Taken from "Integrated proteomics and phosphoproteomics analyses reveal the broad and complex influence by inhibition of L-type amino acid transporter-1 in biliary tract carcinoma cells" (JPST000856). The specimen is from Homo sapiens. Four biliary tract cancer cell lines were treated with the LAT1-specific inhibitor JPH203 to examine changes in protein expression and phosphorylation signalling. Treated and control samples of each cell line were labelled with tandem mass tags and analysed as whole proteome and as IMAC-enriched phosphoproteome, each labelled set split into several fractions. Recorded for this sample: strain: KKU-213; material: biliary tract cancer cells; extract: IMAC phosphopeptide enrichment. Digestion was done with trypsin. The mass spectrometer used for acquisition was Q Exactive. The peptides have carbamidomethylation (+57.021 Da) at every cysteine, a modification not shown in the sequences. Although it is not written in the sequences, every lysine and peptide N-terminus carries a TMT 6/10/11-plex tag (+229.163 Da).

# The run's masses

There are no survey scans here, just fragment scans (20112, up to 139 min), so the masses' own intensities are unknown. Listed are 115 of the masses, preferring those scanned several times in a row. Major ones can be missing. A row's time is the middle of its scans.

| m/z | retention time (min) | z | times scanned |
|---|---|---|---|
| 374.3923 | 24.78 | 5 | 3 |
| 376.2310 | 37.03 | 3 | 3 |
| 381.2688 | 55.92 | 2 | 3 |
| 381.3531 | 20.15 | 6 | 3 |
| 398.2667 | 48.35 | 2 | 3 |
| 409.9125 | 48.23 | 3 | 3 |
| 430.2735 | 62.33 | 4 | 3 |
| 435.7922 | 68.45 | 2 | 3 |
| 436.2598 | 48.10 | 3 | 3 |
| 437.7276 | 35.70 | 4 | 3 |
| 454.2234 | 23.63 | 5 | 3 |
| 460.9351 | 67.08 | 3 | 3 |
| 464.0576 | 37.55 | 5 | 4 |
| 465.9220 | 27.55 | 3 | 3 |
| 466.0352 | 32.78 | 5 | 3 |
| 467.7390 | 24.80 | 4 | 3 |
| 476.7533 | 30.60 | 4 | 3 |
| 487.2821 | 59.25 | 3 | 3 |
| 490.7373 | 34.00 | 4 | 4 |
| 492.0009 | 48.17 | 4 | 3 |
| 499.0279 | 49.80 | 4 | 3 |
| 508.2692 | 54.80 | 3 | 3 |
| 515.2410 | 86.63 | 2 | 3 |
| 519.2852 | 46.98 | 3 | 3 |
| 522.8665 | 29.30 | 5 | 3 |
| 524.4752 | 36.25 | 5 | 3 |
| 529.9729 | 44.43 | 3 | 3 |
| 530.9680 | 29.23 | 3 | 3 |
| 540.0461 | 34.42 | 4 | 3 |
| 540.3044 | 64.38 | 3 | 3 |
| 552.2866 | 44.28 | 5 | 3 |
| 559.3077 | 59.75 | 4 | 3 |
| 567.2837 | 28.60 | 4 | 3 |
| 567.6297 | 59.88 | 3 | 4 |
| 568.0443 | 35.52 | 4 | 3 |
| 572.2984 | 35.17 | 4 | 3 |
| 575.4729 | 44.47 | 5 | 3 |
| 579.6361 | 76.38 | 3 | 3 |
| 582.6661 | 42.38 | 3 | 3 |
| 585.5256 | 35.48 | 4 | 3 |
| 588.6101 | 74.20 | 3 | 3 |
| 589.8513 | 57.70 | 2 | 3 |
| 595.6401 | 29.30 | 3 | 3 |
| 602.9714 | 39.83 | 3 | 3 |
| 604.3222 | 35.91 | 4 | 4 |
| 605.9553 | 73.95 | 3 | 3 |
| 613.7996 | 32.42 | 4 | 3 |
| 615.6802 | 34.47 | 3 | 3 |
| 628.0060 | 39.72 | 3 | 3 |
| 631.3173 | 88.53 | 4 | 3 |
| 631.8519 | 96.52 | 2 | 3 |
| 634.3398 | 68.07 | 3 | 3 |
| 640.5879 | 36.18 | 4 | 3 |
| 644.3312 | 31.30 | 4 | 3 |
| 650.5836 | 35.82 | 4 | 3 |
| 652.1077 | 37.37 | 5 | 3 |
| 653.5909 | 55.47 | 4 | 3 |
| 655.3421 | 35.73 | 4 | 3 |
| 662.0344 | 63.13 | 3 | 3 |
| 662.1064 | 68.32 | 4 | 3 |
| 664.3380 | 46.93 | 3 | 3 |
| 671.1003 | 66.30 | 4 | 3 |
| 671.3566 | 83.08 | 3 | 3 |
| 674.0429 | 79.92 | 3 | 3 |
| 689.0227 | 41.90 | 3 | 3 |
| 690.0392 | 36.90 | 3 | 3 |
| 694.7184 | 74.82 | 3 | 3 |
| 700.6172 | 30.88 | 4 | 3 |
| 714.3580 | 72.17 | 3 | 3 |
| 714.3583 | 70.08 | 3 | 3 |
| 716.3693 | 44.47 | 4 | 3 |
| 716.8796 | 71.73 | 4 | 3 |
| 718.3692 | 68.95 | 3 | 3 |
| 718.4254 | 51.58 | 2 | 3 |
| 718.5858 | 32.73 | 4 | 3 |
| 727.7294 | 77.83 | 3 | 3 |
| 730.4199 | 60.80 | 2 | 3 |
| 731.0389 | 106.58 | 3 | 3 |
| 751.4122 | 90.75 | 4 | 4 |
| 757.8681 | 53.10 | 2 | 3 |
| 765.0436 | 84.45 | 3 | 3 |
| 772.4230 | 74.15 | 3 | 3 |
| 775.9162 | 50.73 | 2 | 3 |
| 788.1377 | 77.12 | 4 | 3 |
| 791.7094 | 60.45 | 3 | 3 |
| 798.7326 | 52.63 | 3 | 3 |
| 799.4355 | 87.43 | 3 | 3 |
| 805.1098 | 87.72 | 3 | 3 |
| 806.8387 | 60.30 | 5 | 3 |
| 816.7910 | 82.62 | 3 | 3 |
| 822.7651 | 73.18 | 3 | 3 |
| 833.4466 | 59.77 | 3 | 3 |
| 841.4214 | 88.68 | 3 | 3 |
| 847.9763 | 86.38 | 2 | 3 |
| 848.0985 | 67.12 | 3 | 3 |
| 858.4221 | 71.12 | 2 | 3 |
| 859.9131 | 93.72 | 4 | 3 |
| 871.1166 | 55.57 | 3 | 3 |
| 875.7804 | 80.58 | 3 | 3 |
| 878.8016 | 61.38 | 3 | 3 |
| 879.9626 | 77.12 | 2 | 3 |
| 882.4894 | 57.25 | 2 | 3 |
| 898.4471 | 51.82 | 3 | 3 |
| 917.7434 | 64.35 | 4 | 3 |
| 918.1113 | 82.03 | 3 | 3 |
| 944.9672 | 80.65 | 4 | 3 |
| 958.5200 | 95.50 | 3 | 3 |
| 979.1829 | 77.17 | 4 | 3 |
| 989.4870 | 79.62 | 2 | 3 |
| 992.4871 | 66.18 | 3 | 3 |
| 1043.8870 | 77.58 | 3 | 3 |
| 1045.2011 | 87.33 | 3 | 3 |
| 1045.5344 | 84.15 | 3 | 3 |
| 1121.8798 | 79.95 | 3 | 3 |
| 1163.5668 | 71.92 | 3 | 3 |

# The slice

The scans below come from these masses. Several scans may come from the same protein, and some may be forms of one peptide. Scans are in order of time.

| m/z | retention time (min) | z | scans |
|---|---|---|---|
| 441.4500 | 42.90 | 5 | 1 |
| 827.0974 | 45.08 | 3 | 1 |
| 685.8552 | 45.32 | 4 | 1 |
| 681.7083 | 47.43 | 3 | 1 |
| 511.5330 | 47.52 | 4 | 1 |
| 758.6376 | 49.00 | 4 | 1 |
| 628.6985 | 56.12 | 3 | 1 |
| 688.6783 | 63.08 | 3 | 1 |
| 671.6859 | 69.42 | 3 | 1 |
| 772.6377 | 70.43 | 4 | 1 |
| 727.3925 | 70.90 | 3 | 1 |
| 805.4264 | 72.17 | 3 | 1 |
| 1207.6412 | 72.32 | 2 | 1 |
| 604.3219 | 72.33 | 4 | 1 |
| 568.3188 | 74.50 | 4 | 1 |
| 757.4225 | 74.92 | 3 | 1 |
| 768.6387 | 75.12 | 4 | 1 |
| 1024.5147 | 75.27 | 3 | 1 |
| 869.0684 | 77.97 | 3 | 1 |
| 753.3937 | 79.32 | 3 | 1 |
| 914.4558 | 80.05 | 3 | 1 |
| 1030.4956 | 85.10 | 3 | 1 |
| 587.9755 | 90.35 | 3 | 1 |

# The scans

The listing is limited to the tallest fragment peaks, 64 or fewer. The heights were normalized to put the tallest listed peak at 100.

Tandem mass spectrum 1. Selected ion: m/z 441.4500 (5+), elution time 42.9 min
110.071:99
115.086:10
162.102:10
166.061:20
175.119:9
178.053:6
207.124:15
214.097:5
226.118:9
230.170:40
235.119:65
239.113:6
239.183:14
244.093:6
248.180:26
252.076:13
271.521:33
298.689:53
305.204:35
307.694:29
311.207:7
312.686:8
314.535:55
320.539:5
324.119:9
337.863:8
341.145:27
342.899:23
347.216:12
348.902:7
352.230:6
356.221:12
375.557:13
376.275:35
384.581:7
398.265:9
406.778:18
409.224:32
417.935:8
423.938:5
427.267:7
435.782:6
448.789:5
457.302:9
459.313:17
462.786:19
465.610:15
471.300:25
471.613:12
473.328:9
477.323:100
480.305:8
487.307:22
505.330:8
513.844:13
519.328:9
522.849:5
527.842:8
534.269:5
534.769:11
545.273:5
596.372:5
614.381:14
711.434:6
Assigned peaks:
mz,ion
376.28,y1+ +K
477.32,y2+ +T
614.38,y3+ +H
307.69,y3++
711.43,y4+ +P
356.22,y4++
459.31,y2-H2O+
596.37,y3-H2O+
298.69,y3-H2O++
347.22,y4-H2O++
406.78,b3-H3PO4++
471.30,b4-H3PO4++
527.84,b5-H3PO4++
341.15,PQD internal
110.07,immonium H
230.17,tag ion
Putative peptide: RKS[+79.9663]ELPQDPHTK (prob. 0.99)

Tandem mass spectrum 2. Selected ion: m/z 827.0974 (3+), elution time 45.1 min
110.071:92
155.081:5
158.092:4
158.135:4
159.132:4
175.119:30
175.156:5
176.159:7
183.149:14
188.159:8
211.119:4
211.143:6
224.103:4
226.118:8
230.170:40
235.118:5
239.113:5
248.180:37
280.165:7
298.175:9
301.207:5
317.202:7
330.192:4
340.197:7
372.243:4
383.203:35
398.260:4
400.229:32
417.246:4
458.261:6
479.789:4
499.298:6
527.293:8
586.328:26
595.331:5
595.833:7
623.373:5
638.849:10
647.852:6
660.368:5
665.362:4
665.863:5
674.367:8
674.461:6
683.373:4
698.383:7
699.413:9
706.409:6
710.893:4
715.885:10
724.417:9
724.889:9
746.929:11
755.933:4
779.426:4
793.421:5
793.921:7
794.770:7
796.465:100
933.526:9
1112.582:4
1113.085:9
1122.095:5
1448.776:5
Assigned peaks:
mz,ion
175.12,y1+ +R
400.23,y4+ +PGA
499.30,y5+ +V
586.33,y6+ +S
699.41,y7+ +I
796.47,y8+ +P
933.53,y9+ +H
317.20,b1+ +S
674.46,b2+ +K
158.09,y1-NH3+
383.20,y4-NH3+
458.26,y9-H2O++
372.24,b3-H3PO4++
479.79,b5-H3PO4++
595.33,b8-H3PO4++
638.85,b9-H3PO4++
674.37,b10-H3PO4++
1448.78,b11-H3PO4+
724.89,b11-H3PO4++
793.42,b12-H3PO4++
155.08,PG internal
183.15,PI-CO internal
211.12,TH-CO internal
211.14,PI internal
226.12,PGA internal
235.12,HP internal
239.11,TH internal
280.17,PIS-H2O internal
298.18,PIS internal
110.07,immonium H
230.17,tag ion
595.83,b8-H3PO4++ 13C
793.92,b12-H3PO4++ 13C
Putative peptide: SKS[+79.9663]QSSGSSATHPISVPGAR (prob. 0.85); or SKSQS[+79.9663]SGSSATHPISVPGAR (prob. 0.10)
The peaks do not settle the modification site.

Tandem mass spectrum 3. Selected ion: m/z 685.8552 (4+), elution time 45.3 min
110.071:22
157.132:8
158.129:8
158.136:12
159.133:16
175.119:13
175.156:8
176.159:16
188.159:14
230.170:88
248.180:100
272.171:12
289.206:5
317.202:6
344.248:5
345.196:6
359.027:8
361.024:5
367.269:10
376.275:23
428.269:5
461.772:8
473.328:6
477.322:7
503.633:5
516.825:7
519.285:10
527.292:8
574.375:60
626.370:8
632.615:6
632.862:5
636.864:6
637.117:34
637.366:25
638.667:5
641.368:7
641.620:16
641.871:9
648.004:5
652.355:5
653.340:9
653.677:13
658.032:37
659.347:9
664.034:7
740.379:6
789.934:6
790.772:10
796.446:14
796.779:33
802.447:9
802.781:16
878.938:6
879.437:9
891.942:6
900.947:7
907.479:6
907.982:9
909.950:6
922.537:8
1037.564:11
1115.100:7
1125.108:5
Assigned peaks: none
Putative peptide: no peptide assigned

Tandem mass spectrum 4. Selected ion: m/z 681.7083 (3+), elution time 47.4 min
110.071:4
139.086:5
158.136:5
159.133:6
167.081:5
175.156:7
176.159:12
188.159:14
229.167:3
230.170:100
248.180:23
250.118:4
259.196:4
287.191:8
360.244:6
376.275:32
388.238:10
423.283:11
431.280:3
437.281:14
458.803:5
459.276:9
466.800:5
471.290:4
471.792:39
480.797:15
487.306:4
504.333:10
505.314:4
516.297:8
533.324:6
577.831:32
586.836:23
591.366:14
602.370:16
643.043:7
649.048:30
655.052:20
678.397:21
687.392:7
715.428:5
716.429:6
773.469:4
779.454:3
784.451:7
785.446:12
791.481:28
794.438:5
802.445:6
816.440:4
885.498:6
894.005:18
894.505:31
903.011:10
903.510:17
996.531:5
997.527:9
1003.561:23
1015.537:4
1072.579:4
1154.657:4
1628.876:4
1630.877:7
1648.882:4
Assigned peaks:
mz,ion
376.28,y1+ +K
504.33,y2+ +Q
591.37,y3+ +S
678.40,y4+ +S
791.48,y5+ +L
1003.56,y7+ +PD
287.19,b1+ +G
388.24,b2+ +T
459.28,b3+ +A
516.30,b4+ +G
437.28,b5++ +K
487.31,y2-NH3+
773.47,y5-H2O+
1072.58,y8-H3PO4+
715.43,y9-H3PO4++
779.45,y11-H3PO4++
471.79,b6-H3PO4++
1154.66,b8-H3PO4+
577.83,b8-H3PO4++
259.20,a1+
360.24,a2+
431.28,a3+
649.05,precursor-H3PO4+++
230.17,tag ion
Putative peptide: GTAGKS[+79.9663]PDLSSQK (prob. 0.99)

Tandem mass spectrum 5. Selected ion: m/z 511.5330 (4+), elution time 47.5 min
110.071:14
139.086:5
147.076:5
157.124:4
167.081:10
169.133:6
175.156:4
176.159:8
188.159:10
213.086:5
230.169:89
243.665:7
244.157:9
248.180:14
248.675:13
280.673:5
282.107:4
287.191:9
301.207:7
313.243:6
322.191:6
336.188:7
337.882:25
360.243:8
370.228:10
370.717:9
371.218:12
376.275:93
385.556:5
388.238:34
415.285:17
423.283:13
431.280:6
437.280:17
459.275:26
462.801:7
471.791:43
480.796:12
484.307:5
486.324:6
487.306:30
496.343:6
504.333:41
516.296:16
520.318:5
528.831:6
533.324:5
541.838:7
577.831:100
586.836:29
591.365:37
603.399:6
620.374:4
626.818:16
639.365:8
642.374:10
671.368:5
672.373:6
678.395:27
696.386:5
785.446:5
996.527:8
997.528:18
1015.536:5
The same neutral mass as scan 4, at another charge and at about the same time. The peaks in common include scan 4's b2+, b3+, b4+, b5++, y1+, y2+, y3+ and y4+.
Assigned peaks:
mz,ion
376.28,y1+ +K
504.33,y2+ +Q
591.37,y3+ +S
678.40,y4+ +S
287.19,b1+ +G
388.24,b2+ +T
459.28,b3+ +A
516.30,b4+ +G
437.28,b5++ +K
626.82,b8++ +S[+79.9663]PD
486.32,y2-H2O+
487.31,y2-NH3+
244.16,y2-NH3++
370.23,b2-H2O+
471.79,b6-H3PO4++
520.32,b7-H3PO4++
577.83,b8-H3PO4++
360.24,a2+
431.28,a3+
213.09,PD internal
415.29,GK internal
230.17,tag ion
Putative peptide: GTAGKS[+79.9663]PDLSSQK (prob. 0.99)

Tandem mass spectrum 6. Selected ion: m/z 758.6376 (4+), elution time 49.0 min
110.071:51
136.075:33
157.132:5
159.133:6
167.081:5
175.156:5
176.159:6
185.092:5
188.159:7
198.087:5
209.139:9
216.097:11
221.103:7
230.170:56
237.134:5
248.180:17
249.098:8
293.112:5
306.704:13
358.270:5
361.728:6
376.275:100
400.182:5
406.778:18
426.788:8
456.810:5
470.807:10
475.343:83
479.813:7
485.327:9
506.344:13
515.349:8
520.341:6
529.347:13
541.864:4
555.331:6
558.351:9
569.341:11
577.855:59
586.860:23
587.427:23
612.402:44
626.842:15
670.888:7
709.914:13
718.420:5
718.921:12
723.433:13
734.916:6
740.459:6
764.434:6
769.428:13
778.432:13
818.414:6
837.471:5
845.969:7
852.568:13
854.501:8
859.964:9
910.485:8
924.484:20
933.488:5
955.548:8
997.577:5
Assigned peaks:
mz,ion
376.28,y1+ +K
475.34,y2+ +V
612.40,y3+ +H
306.70,y3++
740.46,y4+ +Q
854.50,y5+ +N
955.55,y6+ +T
479.81,b4++
529.35,b5++ +V
586.86,b6++ +N[+0.9840]
723.43,y4-NH3+
837.47,y5-NH3+
406.78,b3-H2O++
470.81,b4-H2O++
520.34,b5-H2O++
577.86,b6-H2O++
670.89,b8-H2O++
734.92,b10-H2O++
778.43,b11-H3PO4++
818.41,b11-H2O++
859.96,b12-H3PO4++
924.48,b13-H3PO4++
198.09,SQ-H2O internal
209.14,HV-CO internal
216.10,SQ internal
237.13,HV internal
293.11,YE internal
400.18,QVN[+0.9840]G internal
110.07,immonium H
136.08,immonium Y
230.17,tag ion
Putative peptide: RKSQVN[+0.9840]GEAGS[+79.9663]YEMTNQHVK (prob. 0.90)

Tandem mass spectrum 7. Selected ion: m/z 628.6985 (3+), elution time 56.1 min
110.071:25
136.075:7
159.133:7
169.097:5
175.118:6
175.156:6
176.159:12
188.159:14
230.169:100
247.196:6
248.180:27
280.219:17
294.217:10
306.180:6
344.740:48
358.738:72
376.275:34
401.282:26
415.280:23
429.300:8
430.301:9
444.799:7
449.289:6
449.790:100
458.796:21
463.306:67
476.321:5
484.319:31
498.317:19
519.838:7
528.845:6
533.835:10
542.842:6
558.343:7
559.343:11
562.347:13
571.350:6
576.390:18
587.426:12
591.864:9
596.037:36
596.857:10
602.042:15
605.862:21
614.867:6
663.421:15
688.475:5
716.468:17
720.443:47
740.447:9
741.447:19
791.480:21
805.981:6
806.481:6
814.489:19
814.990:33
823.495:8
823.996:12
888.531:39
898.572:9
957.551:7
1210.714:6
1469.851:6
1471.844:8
Assigned peaks:
mz,ion
376.28,y1+ +K
463.31,y2+ +S
576.39,y3+ +I
663.42,y4+ +S
720.44,y5+ +G
791.48,y6+ +A
888.53,y7+ +P
587.43,b1+ +K
294.22,b1++
716.47,b2+ +E
358.74,b2++
415.28,b3++ +L
957.55,y8-H3PO4+
898.57,b4-H3PO4+
449.79,b4-H3PO4++
498.32,b5-H3PO4++
533.84,b6-H3PO4++
562.35,b7-H3PO4++
1210.71,b8-H3PO4+
605.86,b8-H3PO4++
688.48,a2+
596.04,precursor-H3PO4+++
169.10,PA internal
230.17,tag ion
Putative peptide: KELS[+79.9663]PAGSISK (prob. 0.99)

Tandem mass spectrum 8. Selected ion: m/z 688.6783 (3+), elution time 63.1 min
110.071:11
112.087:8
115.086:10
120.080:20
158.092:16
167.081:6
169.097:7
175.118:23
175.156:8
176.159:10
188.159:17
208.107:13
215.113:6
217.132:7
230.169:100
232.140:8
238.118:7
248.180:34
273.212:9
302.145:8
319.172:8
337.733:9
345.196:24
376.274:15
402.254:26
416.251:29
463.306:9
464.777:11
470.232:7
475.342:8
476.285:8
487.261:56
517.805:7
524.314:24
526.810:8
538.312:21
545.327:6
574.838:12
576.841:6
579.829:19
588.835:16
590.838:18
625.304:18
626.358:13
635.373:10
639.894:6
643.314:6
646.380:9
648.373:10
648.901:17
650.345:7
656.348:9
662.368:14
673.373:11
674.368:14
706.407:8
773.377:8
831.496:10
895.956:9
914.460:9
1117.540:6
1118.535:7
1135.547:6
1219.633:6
Assigned peaks:
mz,ion
175.12,y1+ +R
232.14,y2+ +G
319.17,y3+ +S
487.26,y5+ +PA
345.20,b1+ +D
831.50,b3+ +KE
416.25,b3++
464.78,b4++ +P
538.31,b5++ +F
588.84,b6++ +T
662.37,b7++ +F
158.09,y1-NH3+
215.11,y2-NH3+
302.15,y3-NH3+
470.23,y5-NH3+
643.31,y7-H3PO4+
1135.55,y11-H3PO4+
579.83,b6-H2O++
112.09,immonium R-NH3
120.08,immonium F
230.17,tag ion
Putative peptide: DKEPFTFSS[+79.9663]PASGR (prob. 0.85); or DKEPFTFS[+79.9663]SPASGR (prob. 0.15)
The peaks do not settle the modification site.

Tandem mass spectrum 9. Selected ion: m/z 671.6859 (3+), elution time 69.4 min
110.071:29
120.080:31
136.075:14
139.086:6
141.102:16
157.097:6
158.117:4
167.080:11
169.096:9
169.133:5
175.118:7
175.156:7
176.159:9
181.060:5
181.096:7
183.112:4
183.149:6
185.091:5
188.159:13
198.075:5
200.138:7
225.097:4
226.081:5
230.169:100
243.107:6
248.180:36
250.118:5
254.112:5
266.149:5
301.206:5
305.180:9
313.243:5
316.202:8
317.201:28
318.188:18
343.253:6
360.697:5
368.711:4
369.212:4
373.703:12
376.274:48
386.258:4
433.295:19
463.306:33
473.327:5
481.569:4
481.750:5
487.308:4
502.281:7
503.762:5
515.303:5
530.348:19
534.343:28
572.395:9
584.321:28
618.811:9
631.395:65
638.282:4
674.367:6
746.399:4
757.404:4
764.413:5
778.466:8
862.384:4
Assigned peaks:
mz,ion
376.27,y1+ +K
463.31,y2+ +S
534.34,y3+ +A
631.40,y4+ +P
316.20,y4++
778.47,y5+ +F
317.20,b1+ +S
515.30,b3+ +PT
584.32,b4-H3PO4+
862.38,b6-H2O+
386.26,a2+
487.31,a3+
120.08,immonium F
230.17,tag ion
Putative peptide: SPTS[+79.9663]PTQNLFPASK (prob. 0.95)

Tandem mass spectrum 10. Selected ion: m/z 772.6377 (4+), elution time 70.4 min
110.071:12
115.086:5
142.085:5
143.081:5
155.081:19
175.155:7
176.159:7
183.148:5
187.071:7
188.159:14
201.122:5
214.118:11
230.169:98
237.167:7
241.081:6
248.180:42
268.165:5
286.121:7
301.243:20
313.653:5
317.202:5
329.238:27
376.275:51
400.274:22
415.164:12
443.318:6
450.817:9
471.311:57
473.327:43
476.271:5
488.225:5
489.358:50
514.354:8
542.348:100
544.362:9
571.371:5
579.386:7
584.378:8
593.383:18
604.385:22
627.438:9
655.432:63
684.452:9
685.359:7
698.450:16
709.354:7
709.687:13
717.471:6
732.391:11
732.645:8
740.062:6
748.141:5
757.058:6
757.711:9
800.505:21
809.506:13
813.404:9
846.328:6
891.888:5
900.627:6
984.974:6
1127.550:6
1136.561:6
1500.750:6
Assigned peaks:
mz,ion
376.28,y1+ +K
489.36,y2+ +I
604.39,y3+ +D
717.47,y4+ +I
329.24,b1+ +V
400.27,b2+ +A
471.31,b3+ +A
542.35,b4+ +A
655.43,b5+ +L
809.51,b7+ +PG
1500.75,b13+
800.51,y5-CH4SO+
301.24,a1+
443.32,a3+
514.35,a4+
627.44,a5+
748.14,precursor-H3PO4++++
115.09,AA-CO internal
143.08,AA internal
155.08,PG internal
214.12,AAA internal
268.17,LPG internal
286.12,PGM internal
415.16,PGME internal
230.17,tag ion
Putative peptide: VAAALPGMESTQDRS[+79.9663]REDM[+15.9949]IDIK (prob. 0.50); or VAAALPGMES[+79.9663]TQDRSREDM[+15.9949]IDIK (prob. 0.20); or VAAALPGM[+15.9949]ESTQDRS[+79.9663]REDMIDIK (prob. 0.15); or VAAALPGMEST[+79.9663]QDRSREDM[+15.9949]IDIK (prob. 0.10)
The peaks do not settle the modification site.

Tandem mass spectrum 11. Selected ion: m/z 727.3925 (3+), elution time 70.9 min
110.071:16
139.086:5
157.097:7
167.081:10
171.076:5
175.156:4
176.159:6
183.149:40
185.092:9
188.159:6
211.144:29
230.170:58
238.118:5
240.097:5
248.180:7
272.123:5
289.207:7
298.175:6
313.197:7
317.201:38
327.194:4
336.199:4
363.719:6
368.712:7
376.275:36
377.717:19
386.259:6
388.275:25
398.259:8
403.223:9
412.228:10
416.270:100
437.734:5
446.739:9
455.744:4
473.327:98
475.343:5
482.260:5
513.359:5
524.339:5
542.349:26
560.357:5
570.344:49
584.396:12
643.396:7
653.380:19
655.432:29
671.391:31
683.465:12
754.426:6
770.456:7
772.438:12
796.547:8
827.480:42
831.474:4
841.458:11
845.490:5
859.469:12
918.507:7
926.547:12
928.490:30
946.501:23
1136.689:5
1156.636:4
Assigned peaks:
mz,ion
376.28,y1+ +K
473.33,y2+ +P
317.20,b1+ +S
416.27,b2+ +V
570.34,b4+ +PG
671.39,b5+ +T
772.44,b6+ +T
859.47,b7+ +S
946.50,b8+ +S
1156.64,b10+ +PL
542.35,y3-H3PO4+
655.43,y4-H3PO4+
770.46,y5-H3PO4+
827.48,y6-H3PO4+
926.55,y7-H3PO4+
1136.69,y9-H3PO4+
398.26,b2-H2O+
653.38,b5-H2O+
754.43,b6-H2O+
841.46,b7-H2O+
928.49,b8-H2O+
289.21,a1+
388.28,a2+
643.40,a5+
831.47,a7+
918.51,a8+
157.10,VG internal
167.08,SP-H2O internal
183.15,PL-CO internal
185.09,SP internal
211.14,PL internal
272.12,SSP internal
298.18,SPL internal
482.26,PLVGD internal
230.17,tag ion
Putative peptide: SVPGTTSSPLVGDIS[+79.9663]PK (prob. 0.99)

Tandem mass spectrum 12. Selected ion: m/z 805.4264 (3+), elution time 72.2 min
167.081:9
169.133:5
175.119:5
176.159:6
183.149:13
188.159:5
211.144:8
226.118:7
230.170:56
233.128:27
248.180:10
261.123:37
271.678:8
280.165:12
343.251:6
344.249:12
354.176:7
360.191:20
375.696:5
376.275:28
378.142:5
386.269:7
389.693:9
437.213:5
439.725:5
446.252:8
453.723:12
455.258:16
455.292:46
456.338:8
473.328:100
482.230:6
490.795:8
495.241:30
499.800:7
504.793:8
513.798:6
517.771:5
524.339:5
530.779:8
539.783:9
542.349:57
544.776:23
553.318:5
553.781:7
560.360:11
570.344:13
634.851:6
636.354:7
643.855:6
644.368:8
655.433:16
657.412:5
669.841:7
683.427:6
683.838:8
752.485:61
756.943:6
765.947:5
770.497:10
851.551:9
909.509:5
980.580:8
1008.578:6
Assigned peaks:
mz,ion
376.28,y1+ +K
473.33,y2+ +P
386.27,b1+ +R
389.69,b4++ +S[+79.9663]PQ
453.72,b5++ +Q
553.78,b7++ +TV
683.84,b9++ +PY
542.35,y3-H3PO4+
271.68,y3-H3PO4++
655.43,y4-H3PO4+
752.49,y5-H3PO4+
851.55,y6-H3PO4+
455.29,b2-H3PO4+
909.51,b6-H3PO4+
455.26,b6-H3PO4++
495.24,b6-H2O++
1008.58,b7-H3PO4+
504.79,b7-H3PO4++
544.78,b7-H2O++
553.32,b8-H3PO4++
634.85,b9-H3PO4++
183.15,PL-CO internal
211.14,PL internal
226.12,PQ internal
233.13,PY-CO internal
261.12,PY internal
354.18,PQQ internal
360.19,VPY internal
378.14,PLS[+79.9663] internal
230.17,tag ion
Putative peptide: RS[+79.9663]PQQTVPYVVPLS[+79.9663]PK (prob. 0.99)

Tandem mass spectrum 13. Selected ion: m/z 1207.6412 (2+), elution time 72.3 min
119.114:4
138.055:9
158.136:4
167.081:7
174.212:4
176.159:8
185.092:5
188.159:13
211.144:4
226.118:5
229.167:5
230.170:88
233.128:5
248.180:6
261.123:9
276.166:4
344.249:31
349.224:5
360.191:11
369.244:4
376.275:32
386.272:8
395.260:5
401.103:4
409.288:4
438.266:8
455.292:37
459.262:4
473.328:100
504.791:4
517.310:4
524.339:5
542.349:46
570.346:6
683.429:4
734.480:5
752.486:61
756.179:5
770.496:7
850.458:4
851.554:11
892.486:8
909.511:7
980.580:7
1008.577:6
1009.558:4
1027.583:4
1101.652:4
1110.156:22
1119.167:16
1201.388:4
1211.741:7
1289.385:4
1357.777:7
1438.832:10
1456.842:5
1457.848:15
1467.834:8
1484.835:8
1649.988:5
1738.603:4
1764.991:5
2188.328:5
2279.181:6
Same neutral mass as scan 12, at another charge and at about the same time. Recurring here: that scan's b1+, y1+ and y2+.
Assigned peaks:
mz,ion
376.28,y1+ +K
473.33,y2+ +P
850.46,y5+ +PLS[+79.9663]
386.27,b1+ +R
542.35,y3-H3PO4+
752.49,y5-H3PO4+
851.55,y6-H3PO4+
455.29,b2-H3PO4+
909.51,b6-H3PO4+
1008.58,b7-H3PO4+
211.14,PL internal
226.12,PQ internal
233.13,PY-CO internal
261.12,PY internal
360.19,VPY internal
459.26,VPYV internal
230.17,tag ion
Putative peptide: RS[+79.9663]PQQTVPYVVPLS[+79.9663]PK (prob. 0.70); or RSPQQT[+79.9663]VPYVVPLS[+79.9663]PK (prob. 0.30)
The peaks do not settle the modification site.

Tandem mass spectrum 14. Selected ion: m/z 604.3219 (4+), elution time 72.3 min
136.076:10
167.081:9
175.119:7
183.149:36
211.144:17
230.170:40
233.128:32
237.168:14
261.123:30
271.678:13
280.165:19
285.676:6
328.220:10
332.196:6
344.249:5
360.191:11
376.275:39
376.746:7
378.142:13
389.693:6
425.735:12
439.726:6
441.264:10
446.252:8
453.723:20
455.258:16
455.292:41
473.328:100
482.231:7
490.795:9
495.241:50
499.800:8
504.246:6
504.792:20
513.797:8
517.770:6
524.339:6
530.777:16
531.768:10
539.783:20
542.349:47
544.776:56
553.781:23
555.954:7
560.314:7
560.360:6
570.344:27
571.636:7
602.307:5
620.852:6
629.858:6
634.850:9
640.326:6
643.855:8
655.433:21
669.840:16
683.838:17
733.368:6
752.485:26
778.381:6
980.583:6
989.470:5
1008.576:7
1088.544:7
The same neutral mass as scan 12, in a different charge state and at about the same time. Recurring here: scan 12's b4++, b5++, b7++, b9++, y1+ and y2+.
Assigned peaks:
mz,ion
376.28,y1+ +K
473.33,y2+ +P
237.17,y2++
640.33,y3+ +S[+79.9663]
425.74,y5++ +PL
778.38,b4+
389.69,b4++
453.72,b5++ +Q
504.25,b6++ +T
553.78,b7++ +V
602.31,b8++ +P
683.84,b9++ +Y
733.37,b10++ +V
542.35,y3-H3PO4+
271.68,y3-H3PO4++
655.43,y4-H3PO4+
328.22,y4-H3PO4++
752.49,y5-H3PO4+
376.75,y5-H3PO4++
455.29,b2-H3PO4+
989.47,b6-H2O+
455.26,b6-H3PO4++
495.24,b6-H2O++
1008.58,b7-H3PO4+
1088.54,b7-H2O+
504.79,b7-H3PO4++
544.78,b7-H2O++
634.85,b9-H3PO4++
183.15,PL-CO internal
211.14,PL internal
233.13,PY-CO internal
261.12,PY internal
360.19,VPY internal
378.14,PLS[+79.9663] internal
136.08,immonium Y
230.17,tag ion
Putative peptide: RS[+79.9663]PQQTVPYVVPLS[+79.9663]PK (prob. 0.99)

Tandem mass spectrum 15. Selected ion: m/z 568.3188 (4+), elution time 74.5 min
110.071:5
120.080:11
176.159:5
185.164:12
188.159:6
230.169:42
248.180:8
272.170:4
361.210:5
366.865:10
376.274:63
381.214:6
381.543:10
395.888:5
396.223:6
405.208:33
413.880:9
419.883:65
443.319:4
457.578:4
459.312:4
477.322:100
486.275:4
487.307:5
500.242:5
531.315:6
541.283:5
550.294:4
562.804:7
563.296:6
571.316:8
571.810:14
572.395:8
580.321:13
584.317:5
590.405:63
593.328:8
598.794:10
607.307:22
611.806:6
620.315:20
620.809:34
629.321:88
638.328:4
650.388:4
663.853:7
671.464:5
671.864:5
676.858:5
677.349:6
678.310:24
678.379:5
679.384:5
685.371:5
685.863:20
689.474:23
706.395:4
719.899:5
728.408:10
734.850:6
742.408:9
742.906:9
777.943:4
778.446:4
Assigned peaks:
mz,ion
376.27,y1+ +K
477.32,y2+ +T
590.41,y3+ +L
689.47,y4+ +V
678.31,b9++
734.85,b10++ +I
459.31,y2-H2O+
572.40,y3-H2O+
671.46,y4-H2O+
571.81,b8-H3PO4++
629.32,b9-H3PO4++
685.86,b10-H3PO4++
742.41,b11-H3PO4++
500.24,DRLD internal
230.17,tag ion
742.91,b11-H3PO4++ 13C
Putative peptide: S[+79.9663]TSRDRLDDIIVLTK (prob. 0.55); or ST[+79.9663]SRDRLDDIIVLTK (prob. 0.20); or STS[+79.9663]RDRLDDIIVLTK (prob. 0.20)
The peaks do not settle the modification site.

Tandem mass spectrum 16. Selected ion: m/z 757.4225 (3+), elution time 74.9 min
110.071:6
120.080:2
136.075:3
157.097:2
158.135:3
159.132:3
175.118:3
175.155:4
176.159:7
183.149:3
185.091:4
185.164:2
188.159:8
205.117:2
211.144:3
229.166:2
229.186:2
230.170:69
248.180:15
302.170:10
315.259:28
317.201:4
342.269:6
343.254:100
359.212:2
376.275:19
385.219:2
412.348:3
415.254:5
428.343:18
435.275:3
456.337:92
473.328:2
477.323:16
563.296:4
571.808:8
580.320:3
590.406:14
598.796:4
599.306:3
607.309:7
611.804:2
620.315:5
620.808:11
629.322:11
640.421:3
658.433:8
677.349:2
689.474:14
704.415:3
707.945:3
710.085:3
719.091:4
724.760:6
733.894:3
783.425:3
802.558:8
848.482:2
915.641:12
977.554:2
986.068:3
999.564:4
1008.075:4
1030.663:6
Assigned peaks:
mz,ion
376.28,y1+ +K
477.32,y2+ +T
590.41,y3+ +L
689.47,y4+ +V
802.56,y5+ +I
915.64,y6+ +I
1030.66,y7+ +D
707.95,y10++ +RLD
317.20,b1+ +S
571.81,b8-H3PO4++
629.32,b9-H3PO4++
848.48,b13-H3PO4++
724.76,precursor-H3PO4+++
385.22,DRL internal
230.17,tag ion
Putative peptide: ST[+79.9663]SRDRLDDIIVLTK (prob. 0.50); or STS[+79.9663]RDRLDDIIVLTK (prob. 0.40); or S[+79.9663]TSRDRLDDIIVLTK (prob. 0.05)
The peaks do not settle the modification site.

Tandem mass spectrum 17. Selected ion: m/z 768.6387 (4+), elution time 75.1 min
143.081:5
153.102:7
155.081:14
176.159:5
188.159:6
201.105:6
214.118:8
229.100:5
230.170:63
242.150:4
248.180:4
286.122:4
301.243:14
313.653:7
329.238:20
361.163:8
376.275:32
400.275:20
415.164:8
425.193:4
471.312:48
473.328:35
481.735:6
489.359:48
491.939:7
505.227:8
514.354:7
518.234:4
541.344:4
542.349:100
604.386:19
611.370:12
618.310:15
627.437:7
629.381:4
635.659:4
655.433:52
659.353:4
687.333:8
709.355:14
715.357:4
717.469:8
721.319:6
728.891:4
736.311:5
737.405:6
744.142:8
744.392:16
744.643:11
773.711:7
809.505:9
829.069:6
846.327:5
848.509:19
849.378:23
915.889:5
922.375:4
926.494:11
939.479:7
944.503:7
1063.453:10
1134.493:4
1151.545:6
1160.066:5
Assigned peaks:
mz,ion
376.28,y1+ +K
489.36,y2+ +I
604.39,y3+ +D
717.47,y4+ +I
848.51,y5+ +M
329.24,b1+ +V
400.28,b2+ +A
471.31,b3+ +A
542.35,b4+ +A
655.43,b5+ +L
809.51,b7+ +PG
659.35,y9-H3PO4++
737.41,y10-H3PO4++
1160.07,y18-H3PO4++
301.24,a1+
514.35,a4+
627.44,a5+
744.14,precursor-H3PO4++++
143.08,AA internal
155.08,PG internal
214.12,AAA internal
286.12,PGM internal
415.16,PGME internal
230.17,tag ion
744.39,precursor-H3PO4++++ 13C
744.64,precursor-H3PO4++++ 13C2
Putative peptide: VAAALPGMESTQDRS[+79.9663]REDMIDIK (prob. 0.90)

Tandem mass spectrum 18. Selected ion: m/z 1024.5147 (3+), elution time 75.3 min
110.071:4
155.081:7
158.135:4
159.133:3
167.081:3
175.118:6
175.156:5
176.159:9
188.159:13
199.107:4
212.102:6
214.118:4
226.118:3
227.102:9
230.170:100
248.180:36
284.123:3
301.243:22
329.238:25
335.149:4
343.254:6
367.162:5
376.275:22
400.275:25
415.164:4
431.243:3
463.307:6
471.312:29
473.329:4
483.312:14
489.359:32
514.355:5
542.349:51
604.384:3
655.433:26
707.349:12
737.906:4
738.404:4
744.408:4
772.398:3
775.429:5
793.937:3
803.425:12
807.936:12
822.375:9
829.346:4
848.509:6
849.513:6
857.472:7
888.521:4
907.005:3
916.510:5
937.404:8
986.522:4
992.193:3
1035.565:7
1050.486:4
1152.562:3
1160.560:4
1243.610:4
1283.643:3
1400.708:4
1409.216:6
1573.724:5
Assigned peaks:
mz,ion
376.28,y1+ +K
489.36,y2+ +I
604.38,y3+ +D
848.51,y5+ +MI
329.24,b1+ +V
400.28,b2+ +A
471.31,b3+ +A
542.35,b4+ +A
655.43,b5+ +L
301.24,a1+
514.36,a4+
214.12,AAA internal
415.16,PGME internal
230.17,tag ion
849.51,y5+ 13C
Putative peptide: VAAALPGMES[+79.9663]TQDRSREDMIDIK (prob. 0.40); or VAAALPGMESTQDRS[+79.9663]REDMIDIK (prob. 0.30); or VAAALPGMEST[+79.9663]QDRSREDMIDIK (prob. 0.20)
The peaks do not settle the modification site.

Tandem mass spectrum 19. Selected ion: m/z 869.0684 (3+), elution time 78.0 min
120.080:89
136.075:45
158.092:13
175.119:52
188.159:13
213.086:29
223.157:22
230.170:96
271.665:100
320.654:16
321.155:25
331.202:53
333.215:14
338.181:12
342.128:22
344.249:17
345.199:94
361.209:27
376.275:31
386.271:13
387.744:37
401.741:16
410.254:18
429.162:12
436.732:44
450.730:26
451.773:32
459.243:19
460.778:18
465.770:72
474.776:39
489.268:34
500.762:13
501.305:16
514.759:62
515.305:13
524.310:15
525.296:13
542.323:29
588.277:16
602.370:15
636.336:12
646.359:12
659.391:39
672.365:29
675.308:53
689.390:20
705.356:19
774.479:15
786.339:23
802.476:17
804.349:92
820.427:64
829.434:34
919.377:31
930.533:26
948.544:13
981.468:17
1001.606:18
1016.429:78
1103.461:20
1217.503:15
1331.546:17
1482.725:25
Assigned peaks:
mz,ion
175.12,y1+ +R
338.18,y2+ +Y
588.28,y4+ +SY
675.31,y5+ +S
804.35,y6+ +E
919.38,y7+ +D
1016.43,y8+ +P
1103.46,y9+ +S
1217.50,y10+ +N
1331.55,y11+ +N
386.27,b1+ +R
320.65,b3++ +SS[+79.9663]
450.73,b5++ +FL
514.76,b6++ +Q
158.09,y1-NH3+
321.16,y2-NH3+
786.34,y6-H2O+
542.32,b3-H3PO4+
271.67,b3-H3PO4++
689.39,b4-H3PO4+
345.20,b4-H3PO4++
802.48,b5-H3PO4+
401.74,b5-H3PO4++
930.53,b6-H3PO4+
465.77,b6-H3PO4++
515.31,b7-H3PO4++
213.09,PD internal
342.13,PDE internal
429.16,SPDE internal
120.08,immonium F
136.08,immonium Y
230.17,tag ion
Putative peptide: RSS[+79.9663]FLQVFNNSPDESSYYR (prob. 0.80); or RS[+79.9663]SFLQVFNNSPDESSYYR (prob. 0.20)
The peaks do not settle the modification site.

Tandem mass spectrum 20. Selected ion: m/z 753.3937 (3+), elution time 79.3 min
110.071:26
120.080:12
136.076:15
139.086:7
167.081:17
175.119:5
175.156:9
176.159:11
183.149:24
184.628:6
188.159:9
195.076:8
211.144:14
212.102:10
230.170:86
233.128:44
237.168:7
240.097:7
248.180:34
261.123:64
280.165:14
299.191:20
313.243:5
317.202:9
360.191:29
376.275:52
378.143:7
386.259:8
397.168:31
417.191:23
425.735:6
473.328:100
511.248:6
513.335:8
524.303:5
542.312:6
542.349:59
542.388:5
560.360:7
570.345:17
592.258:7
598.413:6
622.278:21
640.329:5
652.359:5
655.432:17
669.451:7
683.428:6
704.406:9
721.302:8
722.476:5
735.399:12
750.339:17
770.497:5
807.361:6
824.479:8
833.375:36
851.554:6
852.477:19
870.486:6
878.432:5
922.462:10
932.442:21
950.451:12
Relative to scan 14, the neutral mass is about 156.10 Da lighter. The peaks in common include scan 14's y1+, y2+, y2++, y3+ and y5++. Moved by the same mass: that scan's b4+ to 622.28 (b3+ here).
Assigned peaks:
mz,ion
376.28,y1+ +K
473.33,y2+ +P
237.17,y2++
640.33,y3+ +S[+79.9663]
425.74,y5++ +PL
397.17,b1+ +S[+79.9663]
622.28,b3+ +PQ
750.34,b4+ +Q
950.45,b6+ +TV
542.35,y3-H3PO4+
655.43,y4-H3PO4+
735.40,y4-H2O+
851.55,y6-H3PO4+
524.30,b3-H3PO4+
652.36,b4-H3PO4+
833.38,b5-H2O+
852.48,b6-H3PO4+
932.44,b6-H2O+
922.46,a6+
183.15,PL-CO internal
211.14,PL internal
233.13,PY-CO internal
261.12,PY internal
360.19,VPY internal
378.14,PLS[+79.9663] internal
136.08,immonium Y
230.17,tag ion
Putative peptide: S[+79.9663]PQQTVPYVVPLS[+79.9663]PK (prob. 0.95)

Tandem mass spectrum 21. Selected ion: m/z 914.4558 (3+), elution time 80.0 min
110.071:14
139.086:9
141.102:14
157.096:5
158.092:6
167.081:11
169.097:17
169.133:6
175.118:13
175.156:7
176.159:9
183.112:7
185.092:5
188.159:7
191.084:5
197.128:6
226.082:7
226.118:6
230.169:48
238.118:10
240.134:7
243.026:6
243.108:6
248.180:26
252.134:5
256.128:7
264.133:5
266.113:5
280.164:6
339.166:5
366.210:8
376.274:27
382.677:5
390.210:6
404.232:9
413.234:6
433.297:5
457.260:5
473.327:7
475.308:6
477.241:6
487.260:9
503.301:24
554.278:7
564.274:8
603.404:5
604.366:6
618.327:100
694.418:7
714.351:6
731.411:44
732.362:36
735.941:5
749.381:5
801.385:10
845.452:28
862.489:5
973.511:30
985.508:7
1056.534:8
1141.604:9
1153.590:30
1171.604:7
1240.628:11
Assigned peaks:
mz,ion
175.12,y1+ +R
390.21,y3+ +SQ
477.24,y4+ +S
564.27,y5+ +S
732.36,y7+ +PA
404.23,b2+ +SS
503.30,b3+ +V
618.33,b4+ +D
731.41,b5+ +L
845.45,b6+ +N
973.51,b7+ +Q
158.09,y1-NH3+
714.35,y7-H2O+
801.39,y8-H3PO4+
985.51,y10-H3PO4+
1056.53,y11-H3PO4+
1153.59,y12-H3PO4+
1240.63,y13-H3PO4+
1141.60,b9-H2O+
475.31,a3+
141.10,PA-CO internal
157.10,SP-CO internal
167.08,SP-H2O internal
169.10,PA internal
185.09,SP internal
238.12,SPA-H2O internal
240.13,PAA internal
243.11,NQ internal
256.13,SPA internal
230.17,tag ion
Putative peptide: SSVDLNQVSMLSPAALS[+79.9663]PASSSQR (prob. 0.90)

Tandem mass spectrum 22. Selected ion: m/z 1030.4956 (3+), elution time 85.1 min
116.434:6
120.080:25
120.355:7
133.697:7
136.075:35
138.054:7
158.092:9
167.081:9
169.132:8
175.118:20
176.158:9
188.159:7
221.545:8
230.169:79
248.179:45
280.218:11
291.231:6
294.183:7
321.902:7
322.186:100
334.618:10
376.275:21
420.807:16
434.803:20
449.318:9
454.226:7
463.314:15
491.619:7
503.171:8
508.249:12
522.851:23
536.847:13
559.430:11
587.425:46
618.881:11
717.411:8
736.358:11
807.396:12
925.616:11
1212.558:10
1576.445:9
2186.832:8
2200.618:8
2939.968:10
Assigned peaks:
mz,ion
175.12,y1+ +R
322.19,y2+ +F
508.25,y4+ +AD
736.36,y6+ +LD
807.40,y7+ +A
1212.56,y10+ +NYQ
587.43,b1+ +K
434.80,b4++ +PAL
925.62,b5+ +G
463.31,b5++
536.85,b6++ +F
158.09,y1-NH3+
717.41,b9-H3PO4++
559.43,a1+
120.08,immonium F
136.08,immonium Y
230.17,tag ion
Putative peptide: KPALGFYDT[+79.9663]SEENYQALDADFR with an M+1 precursor (prob. 0.70); or KPALGFY[+79.9663]DTSEENYQALDADFR with an M+1 precursor (prob. 0.20); or KPALGFYDTS[+79.9663]EENYQALDADFR with an M+1 precursor (prob. 0.05)
The peaks do not settle the modification site.

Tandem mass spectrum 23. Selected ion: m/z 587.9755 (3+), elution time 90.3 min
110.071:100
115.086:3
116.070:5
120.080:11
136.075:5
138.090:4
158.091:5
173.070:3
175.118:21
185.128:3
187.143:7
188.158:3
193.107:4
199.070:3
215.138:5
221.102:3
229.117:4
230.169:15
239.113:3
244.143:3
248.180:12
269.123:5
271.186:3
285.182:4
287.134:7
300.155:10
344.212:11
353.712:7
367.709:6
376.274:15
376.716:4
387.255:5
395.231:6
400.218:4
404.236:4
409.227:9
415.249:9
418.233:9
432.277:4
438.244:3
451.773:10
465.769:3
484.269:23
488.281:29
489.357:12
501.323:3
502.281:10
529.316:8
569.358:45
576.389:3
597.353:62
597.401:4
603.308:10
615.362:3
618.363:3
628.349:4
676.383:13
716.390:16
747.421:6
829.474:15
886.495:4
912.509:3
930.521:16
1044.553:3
Assigned peaks:
mz,ion
175.12,y1+ +R
488.28,y4+ +ALE
603.31,y5+ +D
716.39,y6+ +L
829.47,y7+ +L
930.52,y8+ +T
465.77,y8++
344.21,b1+ +N
415.25,b2+ +A
158.09,y1-NH3+
287.13,y2-NH3+
400.22,y3-NH3+
912.51,y8-H2O+
484.27,b3-H3PO4+
597.35,b4-H3PO4+
367.71,b5-H3PO4++
418.23,b6-H3PO4++
387.26,a2+
185.13,AL internal
187.14,TL-CO internal
215.14,TL internal
221.10,HT-H2O internal
229.12,LD internal
239.11,HT internal
300.16,LDA internal
110.07,immonium H
230.17,tag ion
Putative peptide: NAS[+79.9663]IHTLLDALER (prob. 0.85); or NASIHT[+79.9663]LLDALER (prob. 0.10)
The peaks do not settle the modification site.

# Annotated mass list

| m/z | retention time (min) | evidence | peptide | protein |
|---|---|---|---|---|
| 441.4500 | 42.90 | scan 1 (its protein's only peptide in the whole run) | RKS[+79.9663]ELPQDPHTK | PPP2R5C (rests on one peptide) |
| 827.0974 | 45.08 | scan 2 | SKS[+79.9663]QSSGSSATHPISVPGAR (site uncertain) | IRS2 |
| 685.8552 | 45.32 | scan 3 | no label | - |
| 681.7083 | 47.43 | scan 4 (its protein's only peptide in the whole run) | GTAGKS[+79.9663]PDLSSQK | PIKFYVE (rests on one peptide) |
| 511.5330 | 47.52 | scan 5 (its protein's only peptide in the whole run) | GTAGKS[+79.9663]PDLSSQK | PIKFYVE (rests on one peptide) |
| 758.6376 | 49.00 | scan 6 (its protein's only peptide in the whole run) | RKSQVN[+0.9840]GEAGS[+79.9663]YEMTNQHVK | CTDSPL2 (rests on one peptide) |
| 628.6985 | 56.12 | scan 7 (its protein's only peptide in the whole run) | KELS[+79.9663]PAGSISK | PARN (rests on one peptide) |
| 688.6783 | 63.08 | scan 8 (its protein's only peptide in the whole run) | DKEPFTFSS[+79.9663]PASGR (site uncertain) | TAF2 (rests on one peptide) |
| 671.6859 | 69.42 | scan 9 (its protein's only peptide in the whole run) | SPTS[+79.9663]PTQNLFPASK | SOX6 (rests on one peptide) |
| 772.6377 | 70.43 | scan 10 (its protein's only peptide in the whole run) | VAAALPGMESTQDRS[+79.9663]REDM[+15.9949]IDIK (site uncertain) | RAB6A (rests on one peptide) |
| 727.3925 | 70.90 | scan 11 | SVPGTTSSPLVGDIS[+79.9663]PK | SCML2 |
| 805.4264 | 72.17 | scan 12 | RS[+79.9663]PQQTVPYVVPLS[+79.9663]PK | SCML2 |
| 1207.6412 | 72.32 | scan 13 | RS[+79.9663]PQQTVPYVVPLS[+79.9663]PK (site uncertain) | SCML2 |
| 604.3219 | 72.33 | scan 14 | RS[+79.9663]PQQTVPYVVPLS[+79.9663]PK | SCML2 |
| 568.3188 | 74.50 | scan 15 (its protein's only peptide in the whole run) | S[+79.9663]TSRDRLDDIIVLTK (site uncertain) | LYSMD3 (rests on one peptide) |
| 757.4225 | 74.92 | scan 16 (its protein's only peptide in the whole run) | ST[+79.9663]SRDRLDDIIVLTK (site uncertain) | LYSMD3 (rests on one peptide) |
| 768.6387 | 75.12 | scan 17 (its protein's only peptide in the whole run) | VAAALPGMESTQDRS[+79.9663]REDMIDIK | RAB6A (rests on one peptide) |
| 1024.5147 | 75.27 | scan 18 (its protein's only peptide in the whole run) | VAAALPGMES[+79.9663]TQDRSREDMIDIK (site uncertain) | RAB6A (rests on one peptide) |
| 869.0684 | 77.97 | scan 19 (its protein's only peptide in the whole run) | RSS[+79.9663]FLQVFNNSPDESSYYR (site uncertain) | SEC23A (rests on one peptide) |
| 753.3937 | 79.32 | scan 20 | S[+79.9663]PQQTVPYVVPLS[+79.9663]PK | SCML2 |
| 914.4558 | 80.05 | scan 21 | SSVDLNQVSMLSPAALS[+79.9663]PASSSQR | SUPT20H |
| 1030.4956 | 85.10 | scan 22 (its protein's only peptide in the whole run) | KPALGFYDT[+79.9663]SEENYQALDADFR with an M+1 precursor (site uncertain) | CDC5L (rests on one peptide) |
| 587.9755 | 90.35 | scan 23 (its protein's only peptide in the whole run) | NAS[+79.9663]IHTLLDALER (site uncertain) | TNFRSF10A (rests on one peptide) |

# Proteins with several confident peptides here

- Scans 11, 12, 13, 14 and 20: 3 peptides of Sex comb on midleg-like protein 2 (SCML2, Q9UQR0). These scans cover residues 498-513 and 576-592 of its 700 residues.